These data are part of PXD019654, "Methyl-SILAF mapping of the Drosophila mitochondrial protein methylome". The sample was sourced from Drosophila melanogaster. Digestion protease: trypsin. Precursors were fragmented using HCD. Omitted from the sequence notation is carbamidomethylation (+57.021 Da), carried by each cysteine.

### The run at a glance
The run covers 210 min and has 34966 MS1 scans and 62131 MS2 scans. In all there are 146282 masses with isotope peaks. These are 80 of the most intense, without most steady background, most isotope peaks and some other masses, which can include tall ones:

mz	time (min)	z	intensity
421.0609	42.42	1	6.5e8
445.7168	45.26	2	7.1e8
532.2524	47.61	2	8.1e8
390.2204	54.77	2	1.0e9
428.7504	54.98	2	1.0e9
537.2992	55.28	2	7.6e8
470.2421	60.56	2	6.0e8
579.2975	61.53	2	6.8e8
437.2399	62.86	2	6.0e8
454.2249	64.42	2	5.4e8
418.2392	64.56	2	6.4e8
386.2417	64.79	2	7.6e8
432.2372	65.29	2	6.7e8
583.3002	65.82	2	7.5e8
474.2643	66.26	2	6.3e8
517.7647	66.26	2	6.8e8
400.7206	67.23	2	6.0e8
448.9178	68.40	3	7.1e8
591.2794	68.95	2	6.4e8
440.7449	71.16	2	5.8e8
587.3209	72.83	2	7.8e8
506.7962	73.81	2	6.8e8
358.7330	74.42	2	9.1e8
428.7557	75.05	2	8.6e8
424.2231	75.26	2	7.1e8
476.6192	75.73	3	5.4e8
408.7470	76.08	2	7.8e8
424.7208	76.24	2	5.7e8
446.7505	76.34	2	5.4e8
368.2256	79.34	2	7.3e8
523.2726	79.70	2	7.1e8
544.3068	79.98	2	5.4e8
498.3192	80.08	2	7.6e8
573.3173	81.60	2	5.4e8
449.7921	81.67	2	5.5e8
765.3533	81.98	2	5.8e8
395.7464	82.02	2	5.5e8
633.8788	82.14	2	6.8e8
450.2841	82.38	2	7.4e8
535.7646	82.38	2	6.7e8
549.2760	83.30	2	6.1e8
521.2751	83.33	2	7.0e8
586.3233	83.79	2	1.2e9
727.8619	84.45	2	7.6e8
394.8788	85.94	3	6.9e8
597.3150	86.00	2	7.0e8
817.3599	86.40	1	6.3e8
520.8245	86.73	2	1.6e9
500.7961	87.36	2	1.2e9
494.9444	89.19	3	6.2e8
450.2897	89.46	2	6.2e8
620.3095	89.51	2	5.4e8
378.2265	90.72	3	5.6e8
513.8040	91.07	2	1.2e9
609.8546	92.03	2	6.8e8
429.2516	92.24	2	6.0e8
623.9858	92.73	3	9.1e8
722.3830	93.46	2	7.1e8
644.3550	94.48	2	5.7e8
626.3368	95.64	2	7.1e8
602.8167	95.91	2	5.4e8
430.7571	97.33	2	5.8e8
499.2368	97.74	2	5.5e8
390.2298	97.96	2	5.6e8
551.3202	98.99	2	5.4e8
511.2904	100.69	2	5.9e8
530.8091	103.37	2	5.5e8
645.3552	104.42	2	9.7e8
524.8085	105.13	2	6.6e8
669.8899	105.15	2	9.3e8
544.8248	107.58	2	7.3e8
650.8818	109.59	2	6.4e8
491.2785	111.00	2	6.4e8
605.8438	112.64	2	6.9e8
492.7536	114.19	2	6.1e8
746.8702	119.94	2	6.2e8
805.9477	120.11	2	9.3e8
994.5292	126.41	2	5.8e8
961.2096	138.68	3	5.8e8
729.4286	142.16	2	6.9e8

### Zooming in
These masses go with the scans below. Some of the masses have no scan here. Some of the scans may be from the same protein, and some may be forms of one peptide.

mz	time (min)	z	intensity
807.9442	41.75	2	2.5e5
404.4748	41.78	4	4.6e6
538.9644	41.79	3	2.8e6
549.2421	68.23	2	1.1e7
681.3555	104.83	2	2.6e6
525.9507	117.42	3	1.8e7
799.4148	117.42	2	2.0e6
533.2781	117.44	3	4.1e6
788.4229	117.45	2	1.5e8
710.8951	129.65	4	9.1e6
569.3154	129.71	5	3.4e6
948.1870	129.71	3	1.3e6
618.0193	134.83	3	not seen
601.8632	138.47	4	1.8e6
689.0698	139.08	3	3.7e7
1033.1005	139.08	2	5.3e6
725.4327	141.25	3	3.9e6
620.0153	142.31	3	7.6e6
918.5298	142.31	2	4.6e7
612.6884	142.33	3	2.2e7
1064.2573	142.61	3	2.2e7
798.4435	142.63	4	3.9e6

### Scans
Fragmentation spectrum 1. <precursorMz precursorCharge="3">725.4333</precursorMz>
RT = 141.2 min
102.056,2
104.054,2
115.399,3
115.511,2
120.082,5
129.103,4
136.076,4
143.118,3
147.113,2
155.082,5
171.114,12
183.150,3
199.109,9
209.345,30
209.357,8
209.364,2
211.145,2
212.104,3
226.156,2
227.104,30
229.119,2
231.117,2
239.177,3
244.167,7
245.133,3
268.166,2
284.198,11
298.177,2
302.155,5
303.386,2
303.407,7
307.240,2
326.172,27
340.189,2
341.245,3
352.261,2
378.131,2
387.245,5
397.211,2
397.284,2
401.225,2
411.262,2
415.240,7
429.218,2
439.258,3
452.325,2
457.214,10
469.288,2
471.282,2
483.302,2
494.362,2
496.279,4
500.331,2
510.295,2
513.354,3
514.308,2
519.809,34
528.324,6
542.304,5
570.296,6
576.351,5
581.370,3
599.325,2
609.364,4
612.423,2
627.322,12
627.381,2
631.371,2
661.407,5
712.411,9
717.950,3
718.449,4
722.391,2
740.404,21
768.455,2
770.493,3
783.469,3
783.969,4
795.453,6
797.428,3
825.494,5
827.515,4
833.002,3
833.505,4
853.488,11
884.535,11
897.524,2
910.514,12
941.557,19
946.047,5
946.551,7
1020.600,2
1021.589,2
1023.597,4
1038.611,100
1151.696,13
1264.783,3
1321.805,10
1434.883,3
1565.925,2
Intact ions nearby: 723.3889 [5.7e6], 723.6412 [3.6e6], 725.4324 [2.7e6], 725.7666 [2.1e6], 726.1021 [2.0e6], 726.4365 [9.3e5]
Peak annotations: 147.11 y1 +K, 244.17 y2 +P, 513.35 y4 +RL, 612.42 y5 +V, 770.49 y7 +GT, 827.52 y8 +G, 884.54 y9 +G, 941.56 y10 +G, 471.28 y10^2+, 1038.61 y11 +P, 519.81 y11^2+, 1151.70 y12 +L, 576.35 y12^2+, 1264.78 y13 +L, 1321.81 y14 +G, 661.41 y14^2+, 1434.88 y15 +L, 717.95 y15^2+, 1565.93 y16 +M, 783.47 y16^2+, 833.00 y17^2+ +V, 897.52 y18^2+ +E, 946.05 y19^2+ +P, 171.11 b2 +LG, 284.20 b3 +L, 510.30 b5 +PE, 609.36 b6 +V, 740.40 b7 +M, 853.49 b8 +L, 910.51 b9 +G, 1023.60 b10 +L, 129.10 y1-H2O, 226.16 y2-H2O, 1020.60 y11-H2O, 1021.59 y11-NH3, 722.39 b7-H2O, 143.12 a2, 581.37 a6, 712.41 a7, 825.49 a8, 155.08 int(PG), 183.15 int(LP-CO), 199.11 int(PE-CO), 211.15 int(LP), 212.10 int(PGG), 227.10 int(PE), 229.12 int(EV), 231.12 int(VM), 245.13 int(ML), 268.17 int(GLP), 302.16 int(MLG), 326.17 int(PEV), 340.19 int(LPE), 397.21 int(GLPE), 397.28 int(LGLL), 401.23 int(VMLG), 415.24 int(MLGL), 439.26 int(LPEV), 457.21 int(PEVM), 570.30 int(PEVML), 627.32 int(PEVMLG), 102.06 immonium E, 104.05 immonium M, 718.45 y15^2+ M+1, 783.97 y16^2+ M+1, 833.51 y17^2+ M+1, 946.55 y19^2+ M+1
First choice: LGLPEVMLGLLPGGGGTVRLPK (0.99)

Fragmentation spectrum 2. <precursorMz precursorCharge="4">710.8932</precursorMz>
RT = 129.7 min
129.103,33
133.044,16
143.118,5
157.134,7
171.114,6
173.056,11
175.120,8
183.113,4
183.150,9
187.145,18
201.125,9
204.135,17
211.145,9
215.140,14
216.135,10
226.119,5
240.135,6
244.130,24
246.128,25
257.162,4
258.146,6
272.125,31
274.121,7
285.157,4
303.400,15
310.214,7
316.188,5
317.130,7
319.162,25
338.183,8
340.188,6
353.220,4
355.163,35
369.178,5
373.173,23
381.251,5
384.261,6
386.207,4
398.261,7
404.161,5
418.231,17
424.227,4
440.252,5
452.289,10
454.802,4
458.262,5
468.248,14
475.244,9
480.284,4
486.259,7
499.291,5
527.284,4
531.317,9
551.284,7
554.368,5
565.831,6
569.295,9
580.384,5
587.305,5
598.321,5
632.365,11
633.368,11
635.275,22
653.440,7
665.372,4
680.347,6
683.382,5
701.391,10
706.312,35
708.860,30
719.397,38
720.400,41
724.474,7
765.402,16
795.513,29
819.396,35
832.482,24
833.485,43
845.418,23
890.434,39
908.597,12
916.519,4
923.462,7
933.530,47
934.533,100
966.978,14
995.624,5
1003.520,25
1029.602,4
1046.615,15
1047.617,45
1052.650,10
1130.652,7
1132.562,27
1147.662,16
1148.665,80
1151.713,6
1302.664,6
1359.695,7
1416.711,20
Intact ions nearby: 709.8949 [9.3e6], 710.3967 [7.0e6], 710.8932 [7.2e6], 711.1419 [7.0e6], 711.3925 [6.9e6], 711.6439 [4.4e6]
Peak annotations: 175.12 y1 +R, 338.18 y2 +Y, 475.24 y3 +H, 635.28 y4 +C, 706.31 y5 +A, 819.40 y6 +L, 890.43 y7 +A, 1003.52 y8 +L, 1132.56 y9 +E, 1302.66 y11 +GL, 1359.70 y12 +G, 680.35 y12^2+, 1416.71 y13 +G, 708.86 y13^2+, 765.40 y14^2+ +L, 845.42 y15^2+ +C, 923.46 y17^2+ +GV, 966.98 y18^2+ +S, 216.14 b2 +SK, 554.37 b5 +KPI, 653.44 b6 +V, 724.47 b7 +A, 795.51 b8 +A, 398.26 b8^2+, 908.60 b9 +I, 454.80 b9^2+, 995.62 b10 +S, 1052.65 b11 +G, 1151.71 b12 +V, 226.12 int(SGV-H2O), 240.14 int(ISG-H2O), 244.13 int(SGV), 258.15 int(ISG), 285.16 int(LGGG), 310.21 int(PIV), 317.13 int(GVC), 381.25 int(PIVA), 404.16 int(SGVC), 452.29 int(PIVAA), 133.04 immonium C(cam)
First choice: SKKPIVAAISGVCLGGGLELALACHYR (0.99)
Likely co-fragmented peptide: DGVTLTLSTLVDGK (2+, m/z 709.89): 173.06 b2, 204.14 y2, 272.13 b3, 319.16 y3, 373.17 b4, 418.23 y4, 486.26 b5, 531.32 y5, 587.31 b6, 632.37 y6, 719.40 y7, 832.48 y8, 933.53 y9, 1046.62 y10, 1147.66 y11

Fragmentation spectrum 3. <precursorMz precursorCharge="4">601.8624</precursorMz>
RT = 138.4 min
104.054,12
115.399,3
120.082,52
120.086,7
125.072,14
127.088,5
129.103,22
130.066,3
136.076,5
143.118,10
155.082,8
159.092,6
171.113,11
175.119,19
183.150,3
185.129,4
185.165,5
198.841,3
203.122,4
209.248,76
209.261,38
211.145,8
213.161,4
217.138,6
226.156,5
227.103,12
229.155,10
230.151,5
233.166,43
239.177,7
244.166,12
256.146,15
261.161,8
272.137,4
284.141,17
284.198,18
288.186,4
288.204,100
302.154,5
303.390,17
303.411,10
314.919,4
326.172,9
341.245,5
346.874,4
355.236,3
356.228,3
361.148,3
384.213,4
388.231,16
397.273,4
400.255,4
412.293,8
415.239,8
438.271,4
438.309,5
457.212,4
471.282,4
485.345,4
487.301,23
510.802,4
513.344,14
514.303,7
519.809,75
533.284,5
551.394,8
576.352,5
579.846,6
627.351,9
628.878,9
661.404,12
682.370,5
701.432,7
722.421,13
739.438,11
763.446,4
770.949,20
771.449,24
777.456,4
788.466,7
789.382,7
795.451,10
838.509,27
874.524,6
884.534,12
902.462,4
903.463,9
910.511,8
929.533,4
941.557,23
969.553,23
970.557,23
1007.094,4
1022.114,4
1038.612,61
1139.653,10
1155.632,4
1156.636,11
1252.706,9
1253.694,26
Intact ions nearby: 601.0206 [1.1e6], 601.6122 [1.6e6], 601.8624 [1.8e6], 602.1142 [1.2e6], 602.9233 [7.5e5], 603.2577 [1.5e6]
Peak annotations: 244.17 y2 +PK, 884.53 y9, 941.56 y10 +G, 471.28 y10^2+, 1038.61 y11 +P, 519.81 y11^2+, 346.87 y11^3+, 576.35 y12^2+ +L, 661.40 y14^2+ +GL, 230.15 b2 +TK, 400.26 b4 +LG, 513.34 b5 +L, 739.44 b7 +PE, 838.51 b8 +V, 969.55 b9 +M, 1139.65 b11 +LG, 129.10 y1-H2O, 226.16 y2-H2O, 510.80 y11-H2O^2+, 485.35 a5, 284.20 int(LGL), 302.15 int(MLG), 326.17 int(PEV), 412.29 int(KLGL), 415.24 int(MLGL), 457.21 int(PEVM), 104.05 immonium M, 970.56 b9 M+1
First choice: TKLGLPEVMLGLLPGGGGTVRLPK picked at isotope +1 (0.99)

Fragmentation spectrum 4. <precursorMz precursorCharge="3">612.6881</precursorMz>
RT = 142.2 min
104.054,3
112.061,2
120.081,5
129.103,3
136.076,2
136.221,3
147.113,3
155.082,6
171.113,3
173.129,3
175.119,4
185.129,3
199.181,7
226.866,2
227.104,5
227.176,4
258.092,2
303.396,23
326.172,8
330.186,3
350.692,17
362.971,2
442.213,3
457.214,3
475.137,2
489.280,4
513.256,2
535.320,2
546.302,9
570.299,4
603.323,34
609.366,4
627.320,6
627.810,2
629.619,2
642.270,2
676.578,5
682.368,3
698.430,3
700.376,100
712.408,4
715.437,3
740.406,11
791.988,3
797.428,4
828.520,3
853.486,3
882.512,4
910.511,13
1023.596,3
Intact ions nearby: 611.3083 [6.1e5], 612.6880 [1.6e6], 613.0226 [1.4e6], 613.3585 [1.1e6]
Relative to scan 1, this peptide measures about 338.24 Da lighter. Recurring here: scan 1's b2, b6, b7, b8, b9 and b10. Shifted by that mass: scan 1's y4 to 175.12 (y1 here), y8 to 489.28 (y5 here), y9 to 546.30 (y6 here), y10 to 603.32 (y7 here), y11 to 700.38 (y8 here).
Peak annotations: 175.12 y1 +R, 489.28 y5, 546.30 y6 +G, 603.32 y7 +G, 700.38 y8 +P, 350.69 y8^2+, 171.11 b2 +LG, 609.37 b6, 740.41 b7 +M, 853.49 b8 +L, 910.51 b9 +G, 1023.60 b10 +L, 682.37 y8-H2O, 712.41 a7, 882.51 a9, 155.08 int(PG), 199.18 int(LL-CO), 227.10 int(PE), 227.18 int(LL), 326.17 int(PEV), 457.21 int(PEVM), 570.30 int(PEVML), 627.32 int(PEVMLG), 104.05 immonium M
First choice: LGLPEVMLGLLPGGGGTVR (0.99)

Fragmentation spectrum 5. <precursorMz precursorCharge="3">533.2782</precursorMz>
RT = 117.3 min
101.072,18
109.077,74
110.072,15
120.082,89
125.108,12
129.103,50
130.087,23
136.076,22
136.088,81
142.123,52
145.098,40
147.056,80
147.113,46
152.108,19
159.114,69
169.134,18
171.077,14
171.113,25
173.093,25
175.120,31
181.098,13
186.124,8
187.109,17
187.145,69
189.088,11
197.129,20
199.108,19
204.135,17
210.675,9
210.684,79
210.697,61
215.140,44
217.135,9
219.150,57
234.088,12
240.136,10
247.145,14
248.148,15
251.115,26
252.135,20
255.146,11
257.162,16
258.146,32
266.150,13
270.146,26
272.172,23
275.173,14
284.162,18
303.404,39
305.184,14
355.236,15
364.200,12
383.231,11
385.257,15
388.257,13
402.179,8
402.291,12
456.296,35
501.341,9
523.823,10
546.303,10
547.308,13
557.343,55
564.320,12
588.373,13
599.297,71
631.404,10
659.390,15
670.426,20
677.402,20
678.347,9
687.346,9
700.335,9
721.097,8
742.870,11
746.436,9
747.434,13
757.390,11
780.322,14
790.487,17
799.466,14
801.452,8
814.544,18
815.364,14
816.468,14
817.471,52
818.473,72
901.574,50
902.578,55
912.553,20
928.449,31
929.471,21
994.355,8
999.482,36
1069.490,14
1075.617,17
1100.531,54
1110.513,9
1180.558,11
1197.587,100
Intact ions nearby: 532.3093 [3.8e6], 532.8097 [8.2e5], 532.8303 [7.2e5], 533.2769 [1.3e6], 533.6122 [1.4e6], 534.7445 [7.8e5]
Peak annotations: 147.11 y1 +K, 204.14 y2 +G, 305.18 y3 +T, 547.31 y5 +EL, 678.35 y6 +M, 815.36 y7 +D(+21.98), 928.45 y8 +L, 999.48 y9 +A, 1100.53 y10 +T, 1197.59 y11 +P, 599.30 y11^2+, 742.87 y14^2+ +TSV, 215.14 b2 +LT, 1180.56 b11, 129.10 y1-H2O, 130.09 y1-NH3, 186.12 y2-H2O, 187.11 y2-NH3, 197.13 b2-H2O, 284.16 b3-H2O, 383.23 b4-H2O, 187.15 a2, 252.14 int(PTA-H2O), 270.15 int(PTA)
First choice: LTSVPTALDMELTGK with a sodium ion in place of a proton (+21.982 Da) (unlocalised) (0.90)

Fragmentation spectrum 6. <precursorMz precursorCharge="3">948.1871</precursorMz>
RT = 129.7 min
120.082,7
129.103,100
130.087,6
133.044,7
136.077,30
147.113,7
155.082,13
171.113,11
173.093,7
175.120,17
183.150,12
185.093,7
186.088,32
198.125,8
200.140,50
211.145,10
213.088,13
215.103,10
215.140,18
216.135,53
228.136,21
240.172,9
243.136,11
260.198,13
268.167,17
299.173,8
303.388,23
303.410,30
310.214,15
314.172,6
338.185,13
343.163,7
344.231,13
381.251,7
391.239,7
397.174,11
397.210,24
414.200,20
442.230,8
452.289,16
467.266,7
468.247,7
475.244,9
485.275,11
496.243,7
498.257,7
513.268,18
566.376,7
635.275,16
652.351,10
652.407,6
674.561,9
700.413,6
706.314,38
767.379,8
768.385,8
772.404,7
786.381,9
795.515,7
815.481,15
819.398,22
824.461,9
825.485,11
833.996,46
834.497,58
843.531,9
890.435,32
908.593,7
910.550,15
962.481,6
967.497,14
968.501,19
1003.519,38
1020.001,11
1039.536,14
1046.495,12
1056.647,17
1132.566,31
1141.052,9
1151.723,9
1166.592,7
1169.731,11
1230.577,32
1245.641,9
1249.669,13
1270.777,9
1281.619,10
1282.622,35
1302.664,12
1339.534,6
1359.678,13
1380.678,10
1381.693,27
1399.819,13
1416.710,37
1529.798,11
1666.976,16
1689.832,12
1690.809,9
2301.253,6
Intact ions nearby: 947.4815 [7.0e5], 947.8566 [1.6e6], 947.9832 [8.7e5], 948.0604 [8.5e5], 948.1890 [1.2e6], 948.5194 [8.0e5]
Peak annotations: 175.12 y1 +R, 338.19 y2 +Y, 475.24 y3 +H, 635.28 y4 +C, 706.31 y5 +A, 819.40 y6 +L, 890.44 y7 +A, 1003.52 y8 +L, 1132.57 y9 +E, 1245.64 y10 +L, 1302.66 y11 +G, 1416.71 y13 +GG, 1529.80 y14 +L, 1689.83 y15 +C, 216.14 b2 +SK, 344.23 b3 +K, 795.52 b8, 908.59 b9 +I, 1151.72 b12 +SGV, 198.13 b2-H2O, 228.14 int(LGG), 310.21 int(PIV), 314.17 int(ELA), 381.25 int(PIVA), 452.29 int(PIVAA), 133.04 immonium C(cam), 136.08 immonium Y
First choice: SKKPIVAAISGVCLGGGLELALACHYR picked at isotope +2 (0.98)

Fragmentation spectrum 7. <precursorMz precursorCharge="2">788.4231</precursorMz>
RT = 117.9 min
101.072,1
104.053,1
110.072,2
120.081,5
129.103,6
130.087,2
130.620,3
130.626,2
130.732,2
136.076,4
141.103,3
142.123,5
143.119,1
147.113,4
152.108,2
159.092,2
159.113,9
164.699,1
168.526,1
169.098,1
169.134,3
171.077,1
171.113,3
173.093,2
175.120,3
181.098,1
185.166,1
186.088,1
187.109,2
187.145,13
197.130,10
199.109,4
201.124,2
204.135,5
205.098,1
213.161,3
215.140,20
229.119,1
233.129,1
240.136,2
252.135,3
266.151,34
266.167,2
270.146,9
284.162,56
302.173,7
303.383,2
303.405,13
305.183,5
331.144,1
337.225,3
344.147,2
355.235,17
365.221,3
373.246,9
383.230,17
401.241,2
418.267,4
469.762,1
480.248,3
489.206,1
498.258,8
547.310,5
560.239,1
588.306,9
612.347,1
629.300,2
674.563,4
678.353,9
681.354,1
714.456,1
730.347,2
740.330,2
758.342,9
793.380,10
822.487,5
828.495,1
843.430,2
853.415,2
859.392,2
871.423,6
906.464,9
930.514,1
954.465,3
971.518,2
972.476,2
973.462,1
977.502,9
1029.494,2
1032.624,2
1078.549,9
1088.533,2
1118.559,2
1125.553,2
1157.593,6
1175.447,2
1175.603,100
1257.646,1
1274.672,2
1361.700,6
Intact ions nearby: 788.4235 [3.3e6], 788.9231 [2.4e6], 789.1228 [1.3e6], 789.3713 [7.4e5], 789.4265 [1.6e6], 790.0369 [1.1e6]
Against scan 5, this peptide measures about 21.98 Da lighter. Recurring here: that scan's b2, y1, y2, y3, y5 and y6. Moved by the same mass: that scan's y7 to 793.38, y8 to 906.46, y9 to 977.50, y10 to 1078.55, y11 to 1175.60.
Peak annotations: 147.11 y1 +K, 204.14 y2 +G, 305.18 y3 +T, 418.27 y4 +L, 547.31 y5 +E, 678.35 y6 +M, 793.38 y7 +D, 906.46 y8 +L, 977.50 y9 +A, 1078.55 y10 +T, 1175.60 y11 +P, 588.31 y11^2+, 1274.67 y12 +V, 1361.70 y13 +S, 681.35 y13^2+, 215.14 b2 +LT, 302.17 b3 +S, 401.24 b4 +V, 129.10 y1-H2O, 130.09 y1-NH3, 187.11 y2-NH3, 480.25 y9-H2O^2+, 1157.59 y11-H2O, 1257.65 y12-NH3, 197.13 b2-H2O, 284.16 b3-H2O, 383.23 b4-H2O, 187.15 a2, 373.25 a4, 171.11 int(PT-CO), 173.09 int(TA), 181.10 int(PT-H2O), 199.11 int(PT), 201.12 int(LD-CO), 229.12 int(LD), 252.14 int(PTA-H2O), 270.15 int(PTA), 489.21 int(LDME), 498.26 int(PTALD), 629.30 int(PTALDM), 104.05 immonium M
First choice: LTSVPTALDMELTGK (0.99)

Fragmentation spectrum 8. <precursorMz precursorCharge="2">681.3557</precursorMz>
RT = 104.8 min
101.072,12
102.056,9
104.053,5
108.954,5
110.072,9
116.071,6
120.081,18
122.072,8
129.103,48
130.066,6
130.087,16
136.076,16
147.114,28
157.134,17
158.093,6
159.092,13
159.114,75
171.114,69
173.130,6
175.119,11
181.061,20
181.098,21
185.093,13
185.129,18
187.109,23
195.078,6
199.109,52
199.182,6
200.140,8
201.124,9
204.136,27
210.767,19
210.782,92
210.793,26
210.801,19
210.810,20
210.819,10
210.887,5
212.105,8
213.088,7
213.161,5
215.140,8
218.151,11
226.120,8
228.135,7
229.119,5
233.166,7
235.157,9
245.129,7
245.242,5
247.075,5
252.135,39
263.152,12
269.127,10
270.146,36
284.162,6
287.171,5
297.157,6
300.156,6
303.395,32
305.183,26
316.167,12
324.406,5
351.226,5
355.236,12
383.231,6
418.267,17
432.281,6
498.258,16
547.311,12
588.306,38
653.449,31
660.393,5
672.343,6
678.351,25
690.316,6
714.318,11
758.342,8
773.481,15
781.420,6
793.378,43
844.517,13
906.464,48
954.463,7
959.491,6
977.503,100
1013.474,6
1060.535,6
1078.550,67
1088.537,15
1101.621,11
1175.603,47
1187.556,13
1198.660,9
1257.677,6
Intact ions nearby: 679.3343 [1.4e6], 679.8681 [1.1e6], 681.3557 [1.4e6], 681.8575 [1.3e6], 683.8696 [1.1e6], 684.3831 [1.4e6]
Against scan 7, the neutral mass is about 214.13 Da lighter. Recurring here: scan 7's y5, y6, y7, y8, y9, y10, y11 and y11^2+. Moved by the same mass: scan 7's b4 to 187.11 (b2 here).
Peak annotations: 147.11 y1 +K, 204.14 y2 +G, 305.18 y3 +T, 418.27 y4 +L, 547.31 y5 +E, 678.35 y6 +M, 793.38 y7 +D, 906.46 y8 +L, 977.50 y9 +A, 1078.55 y10 +T, 1175.60 y11 +P, 588.31 y11^2+, 187.11 b2 +SV, 284.16 b3 +P, 129.10 y1-H2O, 130.09 y1-NH3, 287.17 y3-H2O, 959.49 y9-H2O, 1060.54 y10-H2O, 159.11 a2, 252.14 int(PTA-H2O), 270.15 int(PTA), 300.16 int(ALD), 383.23 int(PTAL), 498.26 int(PTALD), 102.06 immonium E, 104.05 immonium M
First choice: SVPTALDMELTGK (0.99)

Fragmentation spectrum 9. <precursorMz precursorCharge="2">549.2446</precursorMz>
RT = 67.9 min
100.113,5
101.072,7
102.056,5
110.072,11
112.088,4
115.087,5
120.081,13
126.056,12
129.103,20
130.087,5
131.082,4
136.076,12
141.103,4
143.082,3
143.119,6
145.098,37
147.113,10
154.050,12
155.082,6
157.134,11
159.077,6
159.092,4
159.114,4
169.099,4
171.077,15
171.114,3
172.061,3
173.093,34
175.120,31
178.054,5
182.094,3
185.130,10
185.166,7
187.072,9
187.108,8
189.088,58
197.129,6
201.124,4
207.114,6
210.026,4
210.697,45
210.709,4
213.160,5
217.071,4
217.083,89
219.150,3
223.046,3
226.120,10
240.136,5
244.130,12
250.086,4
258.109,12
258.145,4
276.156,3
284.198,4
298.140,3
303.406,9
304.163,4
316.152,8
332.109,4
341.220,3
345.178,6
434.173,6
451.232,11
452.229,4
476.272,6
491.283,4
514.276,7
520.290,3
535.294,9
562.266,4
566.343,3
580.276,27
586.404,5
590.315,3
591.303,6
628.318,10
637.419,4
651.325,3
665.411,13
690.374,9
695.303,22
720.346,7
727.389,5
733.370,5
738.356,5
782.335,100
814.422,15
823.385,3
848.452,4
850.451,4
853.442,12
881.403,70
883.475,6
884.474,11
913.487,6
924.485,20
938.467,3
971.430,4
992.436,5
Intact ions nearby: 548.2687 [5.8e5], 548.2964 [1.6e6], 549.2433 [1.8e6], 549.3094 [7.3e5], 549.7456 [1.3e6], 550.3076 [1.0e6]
Peak annotations: 175.12 y1 +R, 304.16 y2 +E, 451.23 y3 +F, 580.28 y4 +E, 695.30 y5 +D, 782.34 y6 +S, 881.40 y7 +V, 217.08 b2 +SE, 316.15 b3 +V, 562.27 y4-H2O, 992.44 y8-H2O, 298.14 b3-H2O, 189.09 a2, 159.11 int(VS-CO), 169.10 int(VS-H2O), 187.11 int(VS), 332.11 int(SDE), 102.06 immonium E, 112.09 immonium R-NH3, 120.08 immonium F
First choice: SEVSDEFER (0.99)

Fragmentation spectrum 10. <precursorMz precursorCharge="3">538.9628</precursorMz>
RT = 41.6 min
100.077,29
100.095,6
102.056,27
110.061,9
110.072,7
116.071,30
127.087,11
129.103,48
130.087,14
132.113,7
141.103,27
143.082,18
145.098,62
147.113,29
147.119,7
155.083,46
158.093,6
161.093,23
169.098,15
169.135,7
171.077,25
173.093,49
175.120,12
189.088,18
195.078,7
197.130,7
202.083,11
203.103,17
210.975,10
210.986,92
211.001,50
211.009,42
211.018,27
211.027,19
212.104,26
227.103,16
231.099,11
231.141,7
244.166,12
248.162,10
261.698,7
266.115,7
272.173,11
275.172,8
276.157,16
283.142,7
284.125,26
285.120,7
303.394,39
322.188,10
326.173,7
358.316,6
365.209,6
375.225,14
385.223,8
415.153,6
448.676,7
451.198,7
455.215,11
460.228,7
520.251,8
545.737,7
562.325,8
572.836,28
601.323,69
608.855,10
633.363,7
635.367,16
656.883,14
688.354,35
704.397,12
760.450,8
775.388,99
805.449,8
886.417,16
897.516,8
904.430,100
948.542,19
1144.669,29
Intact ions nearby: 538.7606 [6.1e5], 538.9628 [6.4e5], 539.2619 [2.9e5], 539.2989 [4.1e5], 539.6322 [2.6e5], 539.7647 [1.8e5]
Peak annotations: 147.11 y1 +K, 248.16 y2 +T, 385.22 y3 +H, 635.37 y5 +HL, 948.54 y8 +ANK, 1144.67 y10 +PV, 572.84 y10^2+, 656.88 y12^2+ +PA, 189.09 b2 +ST, 129.10 y1-H2O, 130.09 y1-NH3, 116.07 y2-NH3^2+, 171.08 b2-H2O, 285.12 b3-H2O, 161.09 a2, 110.07 immonium H
First choice: STNPAPVANKHLHTK (0.99)
Likely co-fragmented peptide: ATESSPEVEK (2+, m/z 538.76): 173.09 b2, 276.16 y2, 375.23 y3, 601.32 y5, 688.35 y6, 775.39 y7, 904.43 y8

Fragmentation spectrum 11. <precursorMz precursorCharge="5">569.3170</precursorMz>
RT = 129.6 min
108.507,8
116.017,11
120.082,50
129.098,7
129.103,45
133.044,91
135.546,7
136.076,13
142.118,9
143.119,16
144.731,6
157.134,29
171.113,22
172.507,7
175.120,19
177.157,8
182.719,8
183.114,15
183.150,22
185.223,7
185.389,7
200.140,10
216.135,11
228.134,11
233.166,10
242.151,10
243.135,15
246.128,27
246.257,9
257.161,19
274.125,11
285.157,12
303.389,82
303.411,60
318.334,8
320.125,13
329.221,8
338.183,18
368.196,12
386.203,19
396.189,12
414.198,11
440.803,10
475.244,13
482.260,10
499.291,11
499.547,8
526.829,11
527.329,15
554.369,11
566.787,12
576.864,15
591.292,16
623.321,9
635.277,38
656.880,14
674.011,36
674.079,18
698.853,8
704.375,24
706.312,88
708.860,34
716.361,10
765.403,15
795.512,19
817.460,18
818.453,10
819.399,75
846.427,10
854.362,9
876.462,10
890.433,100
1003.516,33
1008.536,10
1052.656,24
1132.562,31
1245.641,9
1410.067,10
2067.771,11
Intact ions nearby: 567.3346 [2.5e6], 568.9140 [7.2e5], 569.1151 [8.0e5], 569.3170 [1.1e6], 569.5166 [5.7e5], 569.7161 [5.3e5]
Peak annotations: 175.12 y1 +R, 338.18 y2 +Y, 475.24 y3 +H, 635.28 y4 +C, 706.31 y5 +A, 819.40 y6 +L, 890.43 y7 +A, 1003.52 y8 +L, 1132.56 y9 +E, 566.79 y9^2+, 1245.64 y10 +L, 623.32 y10^2+, 708.86 y13^2+ +GGG, 765.40 y14^2+ +L, 216.14 b2 +SK, 554.37 b5 +KPI, 795.51 b8 +VAA, 1052.66 b11 +ISG, 526.83 b11^2+, 228.13 int(LGG), 242.15 int(VAA), 285.16 int(LGGG), 133.04 immonium C(cam), 136.08 immonium Y, 527.33 b11^2+ M+1
First choice: SKKPIVAAISGVCLGGGLELALACHYR picked at isotope +2 (0.98)

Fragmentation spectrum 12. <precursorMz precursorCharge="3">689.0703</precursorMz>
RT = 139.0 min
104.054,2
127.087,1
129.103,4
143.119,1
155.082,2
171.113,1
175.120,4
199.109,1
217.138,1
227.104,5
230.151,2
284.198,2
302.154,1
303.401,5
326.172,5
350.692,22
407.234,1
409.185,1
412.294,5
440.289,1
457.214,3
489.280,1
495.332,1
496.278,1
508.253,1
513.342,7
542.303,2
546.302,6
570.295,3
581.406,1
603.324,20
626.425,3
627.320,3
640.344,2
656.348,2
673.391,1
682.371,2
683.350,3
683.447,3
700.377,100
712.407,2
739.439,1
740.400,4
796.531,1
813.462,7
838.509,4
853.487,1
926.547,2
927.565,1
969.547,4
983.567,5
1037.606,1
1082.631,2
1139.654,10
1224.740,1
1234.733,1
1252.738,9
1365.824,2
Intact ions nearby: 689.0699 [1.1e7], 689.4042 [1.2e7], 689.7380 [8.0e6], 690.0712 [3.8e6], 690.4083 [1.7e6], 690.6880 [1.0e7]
Relative to scan 4, this peptide measures about 229.15 Da heavier. The peaks in common include scan 4's y1, y5, y6, y7, y8 and y8^2+. Moved by the same mass: that scan's b6 to 838.51 (b8 here), b7 to 969.55 (b9 here), b8 to 1082.63 (b10 here), b9 to 1139.65 (b11 here), b10 to 1252.74 (b12 here).
Peak annotations: 175.12 y1 +R, 489.28 y5, 546.30 y6 +G, 603.32 y7 +G, 700.38 y8 +P, 350.69 y8^2+, 813.46 y9 +L, 407.23 y9^2+, 926.55 y10 +L, 983.57 y11 +G, 230.15 b2 +TK, 513.34 b5 +LGL, 739.44 b7 +PE, 838.51 b8 +V, 969.55 b9 +M, 1082.63 b10 +L, 1139.65 b11 +G, 1252.74 b12 +L, 1365.82 b13 +L, 682.37 y8-H2O, 683.35 y8-NH3, 495.33 b5-H2O, 1234.73 b12-H2O, 1224.74 a12, 127.09 int(PG-CO), 143.12 int(LG-CO), 155.08 int(PG), 171.11 int(LG), 199.11 int(PE-CO), 227.10 int(PE), 284.20 int(LGL), 302.15 int(MLG), 326.17 int(PEV), 412.29 int(KLGL), 457.21 int(PEVM), 570.30 int(PEVML), 627.32 int(PEVMLG), 104.05 immonium M
First choice: TKLGLPEVMLGLLPGGGGTVR (0.99)

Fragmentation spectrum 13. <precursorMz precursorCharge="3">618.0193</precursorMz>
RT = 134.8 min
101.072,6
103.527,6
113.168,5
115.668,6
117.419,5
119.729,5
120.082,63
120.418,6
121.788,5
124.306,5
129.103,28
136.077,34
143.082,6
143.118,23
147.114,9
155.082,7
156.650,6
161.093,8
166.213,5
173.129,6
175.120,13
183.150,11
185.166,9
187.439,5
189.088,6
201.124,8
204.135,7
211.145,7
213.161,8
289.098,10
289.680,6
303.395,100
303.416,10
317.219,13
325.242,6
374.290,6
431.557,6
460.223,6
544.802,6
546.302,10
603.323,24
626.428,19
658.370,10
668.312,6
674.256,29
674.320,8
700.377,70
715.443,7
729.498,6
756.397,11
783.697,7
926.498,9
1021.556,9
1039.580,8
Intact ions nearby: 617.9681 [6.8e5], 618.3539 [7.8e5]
Relative to scan 4, this peptide measures about 15.99 Da heavier. Shared peaks include that scan's y1, y6, y7 and y8. Moved by the same mass: that scan's b7 to 756.40, b9 to 926.50, b10 to 1039.58.
Peak annotations: 175.12 y1 +R, 546.30 y6, 603.32 y7 +G, 700.38 y8 +P, 756.40 b7, 926.50 b9 +LG, 1039.58 b10 +L, 143.12 a2
First choice: LGLPEVM(+15.99)LGLLPGGGGTVR (0.90)

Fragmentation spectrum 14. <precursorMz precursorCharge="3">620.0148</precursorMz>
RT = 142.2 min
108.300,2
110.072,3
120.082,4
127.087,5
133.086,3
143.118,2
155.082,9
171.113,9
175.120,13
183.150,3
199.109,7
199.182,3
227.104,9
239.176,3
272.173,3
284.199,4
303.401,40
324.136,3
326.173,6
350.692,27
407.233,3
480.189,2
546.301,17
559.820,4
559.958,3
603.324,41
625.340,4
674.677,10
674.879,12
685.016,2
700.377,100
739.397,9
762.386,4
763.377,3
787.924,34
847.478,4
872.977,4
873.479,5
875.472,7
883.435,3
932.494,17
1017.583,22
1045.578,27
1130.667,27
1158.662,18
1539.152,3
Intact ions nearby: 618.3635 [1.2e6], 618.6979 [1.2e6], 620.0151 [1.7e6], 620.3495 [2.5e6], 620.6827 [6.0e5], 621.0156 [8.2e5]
Peak annotations: none made
First choice: unidentified

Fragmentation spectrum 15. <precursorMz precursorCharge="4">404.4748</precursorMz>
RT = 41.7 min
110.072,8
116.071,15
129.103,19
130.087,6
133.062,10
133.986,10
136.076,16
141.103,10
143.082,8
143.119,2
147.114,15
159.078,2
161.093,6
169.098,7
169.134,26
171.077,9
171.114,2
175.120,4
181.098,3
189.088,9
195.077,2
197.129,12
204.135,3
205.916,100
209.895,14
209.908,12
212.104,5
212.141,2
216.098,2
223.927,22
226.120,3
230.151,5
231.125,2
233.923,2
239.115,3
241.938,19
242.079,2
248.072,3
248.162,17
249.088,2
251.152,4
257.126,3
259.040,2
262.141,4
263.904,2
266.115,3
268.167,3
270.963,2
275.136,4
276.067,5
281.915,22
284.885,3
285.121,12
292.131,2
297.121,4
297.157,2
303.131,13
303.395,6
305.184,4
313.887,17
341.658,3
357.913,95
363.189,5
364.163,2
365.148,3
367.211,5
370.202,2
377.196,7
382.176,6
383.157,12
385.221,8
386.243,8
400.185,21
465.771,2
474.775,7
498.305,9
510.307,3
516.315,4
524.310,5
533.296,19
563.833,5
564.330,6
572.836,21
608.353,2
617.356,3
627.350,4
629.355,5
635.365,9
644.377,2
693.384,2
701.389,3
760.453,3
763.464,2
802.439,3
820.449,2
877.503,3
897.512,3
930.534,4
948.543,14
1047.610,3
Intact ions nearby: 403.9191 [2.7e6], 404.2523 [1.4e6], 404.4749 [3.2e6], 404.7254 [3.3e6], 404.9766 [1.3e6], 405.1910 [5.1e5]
The same neutral mass as scan 10, in a different charge state and at about the same time. The peaks in common include scan 10's b2, y1, y2, y3, y5, y8 and y10^2+.
Peak annotations: 147.11 y1 +K, 248.16 y2 +T, 385.22 y3 +H, 498.31 y4 +L, 635.37 y5 +H, 763.46 y6 +K, 877.50 y7 +N, 948.54 y8 +A, 474.78 y8^2+, 1047.61 y9 +V, 524.31 y9^2+, 572.84 y10^2+ +P, 608.35 y11^2+ +A, 189.09 b2 +ST, 303.13 b3 +N, 400.19 b4 +P, 129.10 y1-H2O, 130.09 y1-NH3, 230.15 y2-H2O, 116.07 y2-NH3^2+, 367.21 y3-H2O, 617.36 y5-H2O, 930.53 y8-H2O, 465.77 y8-H2O^2+, 563.83 y10-H2O^2+, 171.08 b2-H2O, 285.12 b3-H2O, 382.18 b4-H2O, 383.16 b4-NH3, 161.09 a2, 275.14 a3, 268.17 int(APV), 510.31 int(PVANK), 110.07 immonium H, 564.33 y10-H2O^2+ M+1
First choice: STNPAPVANKHLHTK (0.99)

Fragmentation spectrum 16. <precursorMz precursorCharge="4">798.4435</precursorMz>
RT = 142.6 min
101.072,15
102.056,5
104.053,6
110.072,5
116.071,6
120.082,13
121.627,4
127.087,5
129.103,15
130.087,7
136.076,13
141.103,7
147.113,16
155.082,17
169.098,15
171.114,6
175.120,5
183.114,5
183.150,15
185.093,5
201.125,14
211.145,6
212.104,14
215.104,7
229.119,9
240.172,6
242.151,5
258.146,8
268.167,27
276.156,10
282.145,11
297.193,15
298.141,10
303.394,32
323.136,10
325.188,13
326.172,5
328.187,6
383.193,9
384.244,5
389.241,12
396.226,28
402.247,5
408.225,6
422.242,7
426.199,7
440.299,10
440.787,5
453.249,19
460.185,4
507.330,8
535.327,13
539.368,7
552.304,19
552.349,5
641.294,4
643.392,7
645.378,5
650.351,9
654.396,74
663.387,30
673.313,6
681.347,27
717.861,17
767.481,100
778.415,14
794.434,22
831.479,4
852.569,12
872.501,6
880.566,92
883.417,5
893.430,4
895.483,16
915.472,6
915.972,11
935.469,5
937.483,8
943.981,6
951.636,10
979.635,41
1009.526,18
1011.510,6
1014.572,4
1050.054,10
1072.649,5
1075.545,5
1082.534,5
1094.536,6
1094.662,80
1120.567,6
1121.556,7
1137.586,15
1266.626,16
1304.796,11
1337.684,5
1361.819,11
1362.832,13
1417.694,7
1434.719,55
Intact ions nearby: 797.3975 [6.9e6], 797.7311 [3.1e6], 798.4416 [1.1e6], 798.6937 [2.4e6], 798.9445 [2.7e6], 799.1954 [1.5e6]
Peak annotations: 147.11 y1 +K, 276.16 y2 +E, 389.24 y3 +L, 552.30 y4 +Y, 681.35 y5 +E, 794.43 y6 +I, 895.48 y7 +T, 1009.53 y8 +N, 1137.59 y9 +Q, 1266.63 y10 +E, 1434.72 y12 +PA, 717.86 y12^2+, 915.47 y16^2+, 943.98 y17^2+ +G, 440.30 b4, 539.37 b5 +V, 654.40 b6 +D, 767.48 b7 +L, 384.24 b7^2+, 880.57 b8 +L, 440.79 b8^2+, 979.64 b9 +V, 1094.66 b10 +D, 1304.80 b12 +PL, 1361.82 b13 +G, 129.10 y1-H2O, 130.09 y1-NH3, 258.15 y2-H2O, 1120.57 y9-NH3, 1417.69 y12-NH3, 935.47 y17-NH3^2+, 127.09 b2-NH3^2+, 852.57 a8, 951.64 a9, 141.10 int(PA-CO), 155.08 int(GP), 169.10 int(PA), 171.11 int(LG), 183.15 int(PL-CO), 201.13 int(DL-CO), 211.15 int(PL), 212.10 int(GPG), 215.10 int(VD), 229.12 int(DL), 242.15 int(LQ), 268.17 int(PLG), 298.14 int(PAE), 325.19 int(LGPG), 326.17 int(DPL), 328.19 int(IVD), 383.19 int(DPLG), 396.23 int(PGLQ), 422.24 int(PLGPG), 426.20 int(QPAE), 535.33 int(PLGPGL), 641.29 int(PAEQNT), 101.07 immonium Q, 102.06 immonium E, 136.08 immonium Y, 915.97 y16^2+ M+1, 1362.83 b13 M+1
First choice: RLGIVDLLVDPLGPGLQPAEQNTIEYLEK (0.99)

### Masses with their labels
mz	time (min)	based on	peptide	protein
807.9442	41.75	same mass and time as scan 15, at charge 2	STNPAPVANKHLHTK	Mtpalpha
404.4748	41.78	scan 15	STNPAPVANKHLHTK	Mtpalpha
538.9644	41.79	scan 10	STNPAPVANKHLHTK	Mtpalpha
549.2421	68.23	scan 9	SEVSDEFER	Mtpalpha
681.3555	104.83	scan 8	SVPTALDMELTGK	Mtpalpha
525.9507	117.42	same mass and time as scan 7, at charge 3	LTSVPTALDMELTGK	Mtpalpha
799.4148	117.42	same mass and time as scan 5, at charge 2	LTSVPTALDMELTGK + a sodium ion in place of a proton (+21.982 Da) (site open)	Mtpalpha
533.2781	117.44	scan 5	LTSVPTALDMELTGK with a sodium ion in place of a proton (+21.982 Da); the site is not settled	Mtpalpha
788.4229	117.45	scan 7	LTSVPTALDMELTGK	Mtpalpha
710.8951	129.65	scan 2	SKKPIVAAISGVCLGGGLELALACHYR	Mtpalpha
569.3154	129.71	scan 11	SKKPIVAAISGVCLGGGLELALACHYR picked at isotope +2	Mtpalpha
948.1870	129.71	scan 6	SKKPIVAAISGVCLGGGLELALACHYR picked at isotope +2	Mtpalpha
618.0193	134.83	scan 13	LGLPEVM(+15.99)LGLLPGGGGTVR	Mtpalpha
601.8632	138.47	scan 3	TKLGLPEVMLGLLPGGGGTVRLPK picked at isotope +1	Mtpalpha
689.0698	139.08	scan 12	TKLGLPEVMLGLLPGGGGTVR	Mtpalpha
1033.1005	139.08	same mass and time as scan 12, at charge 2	TKLGLPEVMLGLLPGGGGTVR	Mtpalpha
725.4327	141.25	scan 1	LGLPEVMLGLLPGGGGTVRLPK	Mtpalpha
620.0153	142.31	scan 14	unlabelled	-
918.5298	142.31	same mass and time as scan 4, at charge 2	LGLPEVMLGLLPGGGGTVR	Mtpalpha
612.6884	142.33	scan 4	LGLPEVMLGLLPGGGGTVR	Mtpalpha
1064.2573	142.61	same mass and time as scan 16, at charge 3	RLGIVDLLVDPLGPGLQPAEQNTIEYLEK	Mtpalpha
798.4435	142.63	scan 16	RLGIVDLLVDPLGPGLQPAEQNTIEYLEK	Mtpalpha

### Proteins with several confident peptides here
- Scans 1, 2, 3, 4, 5, 6, 7, 8, 9, 10, 11, 12, 13, 15 and 16: 10 peptides of Trifunctional enzyme subunit alpha, mitochondrial (Mtpalpha, Q9V397). These scans cover residues 41-55, 77-85, 144-170, 178-216 and 225-253 of its 783 residues.